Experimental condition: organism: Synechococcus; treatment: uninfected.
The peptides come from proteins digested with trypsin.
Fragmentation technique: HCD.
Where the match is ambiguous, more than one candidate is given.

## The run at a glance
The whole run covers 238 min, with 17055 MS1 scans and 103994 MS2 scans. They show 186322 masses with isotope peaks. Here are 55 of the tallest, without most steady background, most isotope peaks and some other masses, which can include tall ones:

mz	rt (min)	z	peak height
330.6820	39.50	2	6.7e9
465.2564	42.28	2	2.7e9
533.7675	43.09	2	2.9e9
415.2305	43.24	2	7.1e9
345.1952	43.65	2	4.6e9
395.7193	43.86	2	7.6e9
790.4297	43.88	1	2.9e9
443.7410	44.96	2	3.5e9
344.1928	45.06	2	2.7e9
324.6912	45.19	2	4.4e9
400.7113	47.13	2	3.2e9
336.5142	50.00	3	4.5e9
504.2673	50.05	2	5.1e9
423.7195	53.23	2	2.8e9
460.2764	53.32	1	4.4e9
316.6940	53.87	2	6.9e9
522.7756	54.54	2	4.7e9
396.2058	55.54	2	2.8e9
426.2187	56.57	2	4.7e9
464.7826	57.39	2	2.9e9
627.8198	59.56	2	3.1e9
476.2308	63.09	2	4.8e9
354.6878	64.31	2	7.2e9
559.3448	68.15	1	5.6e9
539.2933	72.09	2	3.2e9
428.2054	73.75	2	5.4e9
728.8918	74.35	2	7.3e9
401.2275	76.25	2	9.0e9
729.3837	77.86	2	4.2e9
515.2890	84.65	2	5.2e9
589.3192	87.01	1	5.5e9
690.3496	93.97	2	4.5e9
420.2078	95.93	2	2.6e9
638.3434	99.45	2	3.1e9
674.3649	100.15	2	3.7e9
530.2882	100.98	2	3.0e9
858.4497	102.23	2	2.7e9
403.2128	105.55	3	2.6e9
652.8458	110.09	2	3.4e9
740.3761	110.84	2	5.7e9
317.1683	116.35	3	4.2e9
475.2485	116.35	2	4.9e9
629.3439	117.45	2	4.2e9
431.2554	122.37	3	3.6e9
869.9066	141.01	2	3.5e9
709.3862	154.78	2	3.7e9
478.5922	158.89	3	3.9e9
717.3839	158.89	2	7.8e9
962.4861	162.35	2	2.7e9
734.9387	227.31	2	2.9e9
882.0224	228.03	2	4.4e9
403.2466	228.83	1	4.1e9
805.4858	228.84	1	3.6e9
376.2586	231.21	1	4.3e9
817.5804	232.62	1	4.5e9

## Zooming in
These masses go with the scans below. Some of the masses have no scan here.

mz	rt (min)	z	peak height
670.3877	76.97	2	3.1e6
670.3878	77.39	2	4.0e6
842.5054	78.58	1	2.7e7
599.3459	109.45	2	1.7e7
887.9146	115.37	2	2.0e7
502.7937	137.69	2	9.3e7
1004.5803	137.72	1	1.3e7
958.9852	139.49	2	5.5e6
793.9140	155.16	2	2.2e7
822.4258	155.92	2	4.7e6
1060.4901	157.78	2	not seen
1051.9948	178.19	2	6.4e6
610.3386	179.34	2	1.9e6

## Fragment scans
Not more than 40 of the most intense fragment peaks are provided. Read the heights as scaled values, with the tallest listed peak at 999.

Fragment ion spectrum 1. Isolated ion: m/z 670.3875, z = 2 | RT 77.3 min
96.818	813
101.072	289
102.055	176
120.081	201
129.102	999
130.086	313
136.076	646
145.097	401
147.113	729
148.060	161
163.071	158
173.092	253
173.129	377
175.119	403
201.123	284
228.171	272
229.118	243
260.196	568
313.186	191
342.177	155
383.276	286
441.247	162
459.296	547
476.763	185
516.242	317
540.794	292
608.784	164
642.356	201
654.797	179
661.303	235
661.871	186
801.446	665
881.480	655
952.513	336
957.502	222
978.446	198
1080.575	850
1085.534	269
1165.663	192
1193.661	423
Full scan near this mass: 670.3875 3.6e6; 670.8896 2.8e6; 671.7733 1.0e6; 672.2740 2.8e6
Candidates: {"LLRPQASDAQLK": 0.90}
Ions assigned:
96.818	813	?
101.072	289	immonium Q
102.055	176	?
120.081	201	?
129.102	999	y1-H2O
130.086	313	y1-NH3
136.076	646	?
145.097	401	?
147.113	729	y1
148.060	161	?
163.071	158	?
173.092	253	?
173.129	377	?
175.119	403	?
201.123	284	?
228.171	272	?
229.118	243	?
260.196	568	y2
313.186	191	int AQL
342.177	155	?
383.276	286	b3
441.247	162	b8²⁺
459.296	547	y4
476.763	185	b9²⁺
516.242	317	?
540.794	292	b10²⁺
608.784	164	?
642.356	201	?
654.797	179	?
661.303	235	?
661.871	186	precursor-NH3²⁺
801.446	665	?
881.480	655	b8
952.513	336	b9
957.502	222	y9
978.446	198	?
1080.575	850	b10
1085.534	269	?
1165.663	192	a11
1193.661	423	b11

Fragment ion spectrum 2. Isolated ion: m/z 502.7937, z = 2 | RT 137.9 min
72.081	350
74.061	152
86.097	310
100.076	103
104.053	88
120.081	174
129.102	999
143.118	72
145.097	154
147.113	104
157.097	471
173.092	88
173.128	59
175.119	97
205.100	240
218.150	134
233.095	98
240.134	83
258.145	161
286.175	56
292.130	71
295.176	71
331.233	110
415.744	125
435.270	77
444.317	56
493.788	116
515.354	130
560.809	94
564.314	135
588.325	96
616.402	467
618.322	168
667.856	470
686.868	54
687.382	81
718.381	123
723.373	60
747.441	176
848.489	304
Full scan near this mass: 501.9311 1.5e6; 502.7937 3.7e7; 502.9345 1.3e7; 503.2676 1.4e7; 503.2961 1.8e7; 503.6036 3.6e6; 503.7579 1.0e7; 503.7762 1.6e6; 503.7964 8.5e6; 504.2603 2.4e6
Candidates: {"GVTMTALLAK": 0.99}
Ions assigned:
72.081	350	immonium V
74.061	152	immonium T
86.097	310	immonium L/I
100.076	103	?
104.053	88	immonium M
120.081	174	?
129.102	999	a2
143.118	72	?
145.097	154	int TA-CO
147.113	104	y1
157.097	471	b2
173.092	88	int TA
173.128	59	?
175.119	97	?
205.100	240	int TM-CO
218.150	134	y2
233.095	98	int TM
240.134	83	b3-H2O
258.145	161	b3
286.175	56	int TAL
292.130	71	?
295.176	71	?
331.233	110	y3
415.744	125	y8-H2O²⁺
435.270	77	?
444.317	56	y4
493.788	116	precursor-H2O²⁺
515.354	130	y5
560.809	94	?
564.314	135	?
588.325	96	?
616.402	467	y6
618.322	168	?
667.856	470	?
686.868	54	?
687.382	81	?
718.381	123	?
723.373	60	?
747.441	176	y7
848.489	304	y8

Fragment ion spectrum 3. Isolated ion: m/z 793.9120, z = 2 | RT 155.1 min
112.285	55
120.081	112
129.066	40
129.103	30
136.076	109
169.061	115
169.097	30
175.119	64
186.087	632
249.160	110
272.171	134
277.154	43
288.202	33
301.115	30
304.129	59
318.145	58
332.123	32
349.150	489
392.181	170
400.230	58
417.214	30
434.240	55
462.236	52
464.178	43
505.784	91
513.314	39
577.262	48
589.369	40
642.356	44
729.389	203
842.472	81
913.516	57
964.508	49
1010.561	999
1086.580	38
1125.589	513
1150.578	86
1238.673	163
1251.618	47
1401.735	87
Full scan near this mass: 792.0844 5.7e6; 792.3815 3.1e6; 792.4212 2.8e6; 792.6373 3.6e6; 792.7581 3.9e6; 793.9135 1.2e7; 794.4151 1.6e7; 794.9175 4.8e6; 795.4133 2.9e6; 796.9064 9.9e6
Candidates: {"GQYIDPALSELQPR": 0.99}
Ions assigned:
112.285	55	?
120.081	112	?
129.066	40	?
129.103	30	?
136.076	109	immonium Y
169.061	115	b2-NH3
169.097	30	int PA
175.119	64	y1
186.087	632	b2
249.160	110	int YI-CO
272.171	134	y2
277.154	43	int YI
288.202	33	?
301.115	30	?
304.129	59	?
318.145	58	?
332.123	32	b3-NH3
349.150	489	b3
392.181	170	int YID
400.230	58	y3
417.214	30	?
434.240	55	a4
462.236	52	b4
464.178	43	?
505.784	91	y9²⁺
513.314	39	y4
577.262	48	b5
589.369	40	?
642.356	44	y5
729.389	203	y6
842.472	81	y7
913.516	57	y8
964.508	49	?
1010.561	999	y9
1086.580	38	?
1125.589	513	y10
1150.578	86	?
1238.673	163	y11
1251.618	47	?
1401.735	87	y12
Apparently also in the isolation window: TSFTGEDM(ox)LTTVLR (2+), giving y2 288.202, y5 589.369, y8 964.508, y10 1150.578, y11 1251.618

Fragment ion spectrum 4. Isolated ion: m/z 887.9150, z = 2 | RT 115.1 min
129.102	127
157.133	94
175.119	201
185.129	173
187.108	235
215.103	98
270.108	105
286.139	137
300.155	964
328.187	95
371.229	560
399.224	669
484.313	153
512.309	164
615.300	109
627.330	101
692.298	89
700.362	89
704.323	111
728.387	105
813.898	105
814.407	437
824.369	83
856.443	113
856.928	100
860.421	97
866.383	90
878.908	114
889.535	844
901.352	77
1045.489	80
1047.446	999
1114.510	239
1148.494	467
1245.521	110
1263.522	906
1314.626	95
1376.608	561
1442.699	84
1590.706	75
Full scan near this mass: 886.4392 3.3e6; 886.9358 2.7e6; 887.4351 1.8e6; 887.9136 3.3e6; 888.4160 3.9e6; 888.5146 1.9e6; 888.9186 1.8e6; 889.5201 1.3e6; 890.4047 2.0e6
Candidates: {"LADVIDTPEESDEVDK": 0.90}
Ions assigned:
129.102	127	y1-H2O
157.133	94	a2
175.119	201	?
185.129	173	b2
187.108	235	int DV-CO
215.103	98	int DV
270.108	105	?
286.139	137	int ADV
300.155	964	b3
328.187	95	int DVI
371.229	560	a4
399.224	669	b4
484.313	153	a5
512.309	164	b5
615.300	109	?
627.330	101	b6
692.298	89	?
700.362	89	?
704.323	111	?
728.387	105	b7
813.898	105	?
814.407	437	?
824.369	83	?
856.443	113	?
856.928	100	?
860.421	97	?
866.383	90	?
878.908	114	precursor-H2O²⁺
889.535	844	?
901.352	77	?
1045.489	80	?
1047.446	999	y9
1114.510	239	?
1148.494	467	y10
1245.521	110	y11-H2O
1263.522	906	y11
1314.626	95	?
1376.608	561	y12
1442.699	84	?
1590.706	75	y14

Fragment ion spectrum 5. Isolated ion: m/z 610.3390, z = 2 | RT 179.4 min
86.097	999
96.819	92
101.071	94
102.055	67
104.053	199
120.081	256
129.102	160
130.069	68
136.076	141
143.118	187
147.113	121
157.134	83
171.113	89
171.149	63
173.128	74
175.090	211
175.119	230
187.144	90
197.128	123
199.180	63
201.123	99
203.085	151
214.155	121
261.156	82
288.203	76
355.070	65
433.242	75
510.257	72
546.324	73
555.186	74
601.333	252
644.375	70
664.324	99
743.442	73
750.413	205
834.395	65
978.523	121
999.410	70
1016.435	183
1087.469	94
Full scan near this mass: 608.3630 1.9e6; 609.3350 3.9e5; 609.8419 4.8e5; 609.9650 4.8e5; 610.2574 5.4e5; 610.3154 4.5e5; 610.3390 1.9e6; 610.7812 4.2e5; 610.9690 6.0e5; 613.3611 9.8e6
Candidates: {"QLDLGFLTANK": 0.99}
Ions assigned:
86.097	999	immonium L/I
96.819	92	?
101.071	94	a1
102.055	67	?
104.053	199	?
120.081	256	immonium F
129.102	160	y1-H2O
130.069	68	?
136.076	141	?
143.118	187	int LG-CO
147.113	121	y1
157.134	83	?
171.113	89	int LG
171.149	63	?
173.128	74	?
175.090	211	?
175.119	230	?
187.144	90	?
197.128	123	?
199.180	63	?
201.123	99	?
203.085	151	?
214.155	121	a2
261.156	82	y2
288.203	76	?
355.070	65	?
433.242	75	y4
510.257	72	b5-NH3
546.324	73	y5
555.186	74	?
601.333	252	precursor-H2O²⁺
644.375	70	?
664.324	99	?
743.442	73	?
750.413	205	y7
834.395	65	?
978.523	121	y9
999.410	70	?
1016.435	183	?
1087.469	94	?

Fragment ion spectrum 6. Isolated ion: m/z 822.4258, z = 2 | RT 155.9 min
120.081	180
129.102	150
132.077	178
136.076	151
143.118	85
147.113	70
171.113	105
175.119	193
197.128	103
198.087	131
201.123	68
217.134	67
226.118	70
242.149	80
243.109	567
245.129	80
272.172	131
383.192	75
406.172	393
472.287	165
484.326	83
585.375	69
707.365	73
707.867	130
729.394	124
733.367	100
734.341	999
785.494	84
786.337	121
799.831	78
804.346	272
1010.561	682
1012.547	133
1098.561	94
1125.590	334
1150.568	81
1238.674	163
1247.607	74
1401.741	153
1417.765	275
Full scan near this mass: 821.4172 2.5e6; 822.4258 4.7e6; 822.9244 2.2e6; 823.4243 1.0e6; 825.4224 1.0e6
Relative to scan 3, this peptide measures about 57.03 Da heavier. The peaks in common include that scan's y1, y2, y6, y9, y10, y11 and y12. Shifted by that mass: that scan's b2 to 243.109, b3 to 406.172.
Candidates: {"(cam)-GQYIDPALSELQPR": 0.70}
Ions assigned:
120.081	180	?
129.102	150	?
132.077	178	?
136.076	151	immonium Y
143.118	85	?
147.113	70	?
171.113	105	?
175.119	193	y1
197.128	103	?
198.087	131	?
201.123	68	int LS
217.134	67	?
226.118	70	int QP
242.149	80	int LQ
243.109	567	b2
245.129	80	?
272.172	131	y2
383.192	75	?
406.172	393	b3
472.287	165	?
484.326	83	?
585.375	69	?
707.365	73	?
707.867	130	?
729.394	124	y6
733.367	100	?
734.341	999	?
785.494	84	?
786.337	121	?
799.831	78	?
804.346	272	?
1010.561	682	y9
1012.547	133	?
1098.561	94	?
1125.590	334	y10
1150.568	81	?
1238.674	163	y11
1247.607	74	?
1401.741	153	y12
1417.765	275	?

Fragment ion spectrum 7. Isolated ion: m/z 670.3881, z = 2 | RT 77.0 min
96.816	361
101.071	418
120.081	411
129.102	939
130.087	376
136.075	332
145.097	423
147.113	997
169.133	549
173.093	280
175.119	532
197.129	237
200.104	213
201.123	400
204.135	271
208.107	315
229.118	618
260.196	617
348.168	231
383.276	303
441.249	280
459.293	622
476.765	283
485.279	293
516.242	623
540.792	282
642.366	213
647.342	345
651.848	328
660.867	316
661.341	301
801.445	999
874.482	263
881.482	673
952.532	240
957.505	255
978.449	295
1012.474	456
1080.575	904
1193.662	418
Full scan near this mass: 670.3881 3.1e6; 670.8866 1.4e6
The same precursor as scan 1 and at about the same time. The peaks in common include scan 1's b9²⁺, b10, b10²⁺, b11, y1, y2, y4 and y9.
Candidates: {"LLRPQASDAQLK": 0.99}
Ions assigned:
96.816	361	?
101.071	418	immonium Q
120.081	411	?
129.102	939	y1-H2O
130.087	376	y1-NH3
136.075	332	?
145.097	423	?
147.113	997	y1
169.133	549	?
173.093	280	?
175.119	532	?
197.129	237	?
200.104	213	?
201.123	400	?
204.135	271	?
208.107	315	?
229.118	618	?
260.196	617	y2
348.168	231	?
383.276	303	b3
441.249	280	b8²⁺
459.293	622	y4
476.765	283	b9²⁺
485.279	293	?
516.242	623	?
540.792	282	b10²⁺
642.366	213	?
647.342	345	?
651.848	328	?
660.867	316	?
661.341	301	?
801.445	999	?
874.482	263	?
881.482	673	b8
952.532	240	b9
957.505	255	y9
978.449	295	?
1012.474	456	?
1080.575	904	b10
1193.662	418	b11

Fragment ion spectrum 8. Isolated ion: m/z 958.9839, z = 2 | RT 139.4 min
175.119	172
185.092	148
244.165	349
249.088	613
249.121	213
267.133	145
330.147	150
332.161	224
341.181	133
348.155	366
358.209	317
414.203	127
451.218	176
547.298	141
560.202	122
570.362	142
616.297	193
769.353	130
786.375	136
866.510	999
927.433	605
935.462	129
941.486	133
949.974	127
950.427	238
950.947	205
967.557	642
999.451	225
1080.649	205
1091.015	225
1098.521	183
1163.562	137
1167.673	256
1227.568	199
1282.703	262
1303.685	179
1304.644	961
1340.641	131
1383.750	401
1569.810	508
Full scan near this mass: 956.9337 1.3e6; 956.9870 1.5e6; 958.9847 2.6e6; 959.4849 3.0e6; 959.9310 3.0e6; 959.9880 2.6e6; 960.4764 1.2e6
Candidates: {"M(ox)TVGETDSLTPAQLVNPK": 0.99}
Ions assigned:
175.119	172	?
185.092	148	b2-CH4SO
244.165	349	y2
249.088	613	b2
249.121	213	?
267.133	145	?
330.147	150	b3-H2O
332.161	224	?
341.181	133	y3-NH3
348.155	366	b3
358.209	317	y3
414.203	127	?
451.218	176	?
547.298	141	?
560.202	122	?
570.362	142	y5
616.297	193	?
769.353	130	?
786.375	136	?
866.510	999	y8
927.433	605	?
935.462	129	?
941.486	133	?
949.974	127	precursor-H2O²⁺
950.427	238	?
950.947	205	?
967.557	642	y9
999.451	225	?
1080.649	205	y10
1091.015	225	?
1098.521	183	?
1163.562	137	?
1167.673	256	y11
1227.568	199	?
1282.703	262	y12
1303.685	179	?
1304.644	961	?
1340.641	131	?
1383.750	401	y13
1569.810	508	y15

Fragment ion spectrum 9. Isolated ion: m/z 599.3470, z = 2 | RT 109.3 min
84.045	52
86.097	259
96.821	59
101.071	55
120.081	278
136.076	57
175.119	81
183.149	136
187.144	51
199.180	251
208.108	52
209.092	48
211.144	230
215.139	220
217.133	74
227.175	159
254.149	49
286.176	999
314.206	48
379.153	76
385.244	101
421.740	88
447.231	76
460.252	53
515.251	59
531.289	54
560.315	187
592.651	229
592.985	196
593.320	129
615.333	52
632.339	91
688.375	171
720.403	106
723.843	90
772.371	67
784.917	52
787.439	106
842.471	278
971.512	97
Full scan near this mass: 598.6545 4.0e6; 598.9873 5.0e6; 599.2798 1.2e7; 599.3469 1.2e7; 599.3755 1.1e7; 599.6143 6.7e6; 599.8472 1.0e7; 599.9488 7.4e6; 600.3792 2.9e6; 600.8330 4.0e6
Candidates: {"LIEPLTATSPR": 0.99}
Ions assigned:
84.045	52	immonium E-H2O
86.097	259	immonium L/I
96.821	59	?
101.071	55	?
120.081	278	?
136.076	57	?
175.119	81	y1
183.149	136	?
187.144	51	?
199.180	251	a2
208.108	52	?
209.092	48	?
211.144	230	?
215.139	220	?
217.133	74	?
227.175	159	b2
254.149	49	?
286.176	999	int LTA
314.206	48	?
379.153	76	?
385.244	101	?
421.740	88	y8²⁺
447.231	76	?
460.252	53	y4
515.251	59	?
531.289	54	y5
560.315	187	?
592.651	229	?
592.985	196	?
593.320	129	?
615.333	52	?
632.339	91	y6
688.375	171	?
720.403	106	?
723.843	90	?
772.371	67	?
784.917	52	?
787.439	106	?
842.471	278	y8
971.512	97	y9

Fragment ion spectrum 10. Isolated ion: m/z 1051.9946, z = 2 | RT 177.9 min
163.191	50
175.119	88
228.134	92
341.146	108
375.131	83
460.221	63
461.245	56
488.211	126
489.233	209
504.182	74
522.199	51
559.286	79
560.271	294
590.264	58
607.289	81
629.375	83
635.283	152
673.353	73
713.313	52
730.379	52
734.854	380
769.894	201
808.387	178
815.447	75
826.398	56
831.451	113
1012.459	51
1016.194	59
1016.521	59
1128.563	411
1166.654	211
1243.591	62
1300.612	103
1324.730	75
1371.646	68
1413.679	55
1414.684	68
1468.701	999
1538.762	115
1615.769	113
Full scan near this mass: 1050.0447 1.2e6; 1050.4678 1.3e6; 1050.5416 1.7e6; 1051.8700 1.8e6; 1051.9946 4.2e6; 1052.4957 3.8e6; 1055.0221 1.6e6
Candidates: {"GMADLFPAGDPTDADQALAAR": 0.99}
Ions assigned:
163.191	50	?
175.119	88	y1
228.134	92	?
341.146	108	int PAGD
375.131	83	b4
460.221	63	a5
461.245	56	?
488.211	126	b5
489.233	209	?
504.182	74	?
522.199	51	?
559.286	79	?
560.271	294	?
590.264	58	?
607.289	81	a6
629.375	83	y6
635.283	152	b6
673.353	73	?
713.313	52	?
730.379	52	?
734.854	380	y15²⁺
769.894	201	?
808.387	178	y16²⁺
815.447	75	?
826.398	56	?
831.451	113	?
1012.459	51	?
1016.194	59	?
1016.521	59	?
1128.563	411	y11
1166.654	211	?
1243.591	62	y12
1300.612	103	y13
1324.730	75	?
1371.646	68	y14
1413.679	55	?
1414.684	68	?
1468.701	999	y15
1538.762	115	?
1615.769	113	y16

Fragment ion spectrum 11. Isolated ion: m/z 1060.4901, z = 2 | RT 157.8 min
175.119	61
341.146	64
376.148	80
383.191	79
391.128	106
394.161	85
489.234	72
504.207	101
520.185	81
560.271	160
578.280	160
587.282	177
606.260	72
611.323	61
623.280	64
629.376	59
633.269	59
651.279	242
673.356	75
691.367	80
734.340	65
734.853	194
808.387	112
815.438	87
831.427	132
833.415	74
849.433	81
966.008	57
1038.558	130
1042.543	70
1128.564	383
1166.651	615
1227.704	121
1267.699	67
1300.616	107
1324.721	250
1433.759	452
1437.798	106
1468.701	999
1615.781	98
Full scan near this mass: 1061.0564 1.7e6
Candidates: {"GM(ox)ADLFPAGDPTDADQALAAR with an M+1 precursor": 0.90}
Ions assigned:
175.119	61	y1
341.146	64	int PAGD
376.148	80	?
383.191	79	?
391.128	106	b4
394.161	85	?
489.234	72	?
504.207	101	b5
520.185	81	?
560.271	160	?
578.280	160	?
587.282	177	b6-CH4SO
606.260	72	?
611.323	61	?
623.280	64	?
629.376	59	y6
633.269	59	b6-H2O
651.279	242	b6
673.356	75	?
691.367	80	?
734.340	65	?
734.853	194	y15²⁺
808.387	112	y16²⁺
815.438	87	y8
831.427	132	?
833.415	74	?
849.433	81	?
966.008	57	?
1038.558	130	?
1042.543	70	?
1128.564	383	y11
1166.651	615	?
1227.704	121	?
1267.699	67	?
1300.616	107	y13
1324.721	250	?
1433.759	452	?
1437.798	106	?
1468.701	999	y15
1615.781	98	y16

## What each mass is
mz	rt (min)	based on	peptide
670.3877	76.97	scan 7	LLRPQASDAQLK
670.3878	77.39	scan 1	LLRPQASDAQLK
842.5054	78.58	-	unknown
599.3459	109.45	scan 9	LIEPLTATSPR
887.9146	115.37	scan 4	LADVIDTPEESDEVDK
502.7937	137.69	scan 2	GVTMTALLAK
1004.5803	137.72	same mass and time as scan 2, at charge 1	GVTMTALLAK
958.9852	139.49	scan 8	M(ox)TVGETDSLTPAQLVNPK
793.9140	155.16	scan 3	GQYIDPALSELQPR
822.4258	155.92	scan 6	(cam)-GQYIDPALSELQPR (uncertain)
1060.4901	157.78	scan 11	GM(ox)ADLFPAGDPTDADQALAAR with an M+1 precursor
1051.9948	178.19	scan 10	GMADLFPAGDPTDADQALAAR
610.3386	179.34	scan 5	QLDLGFLTANK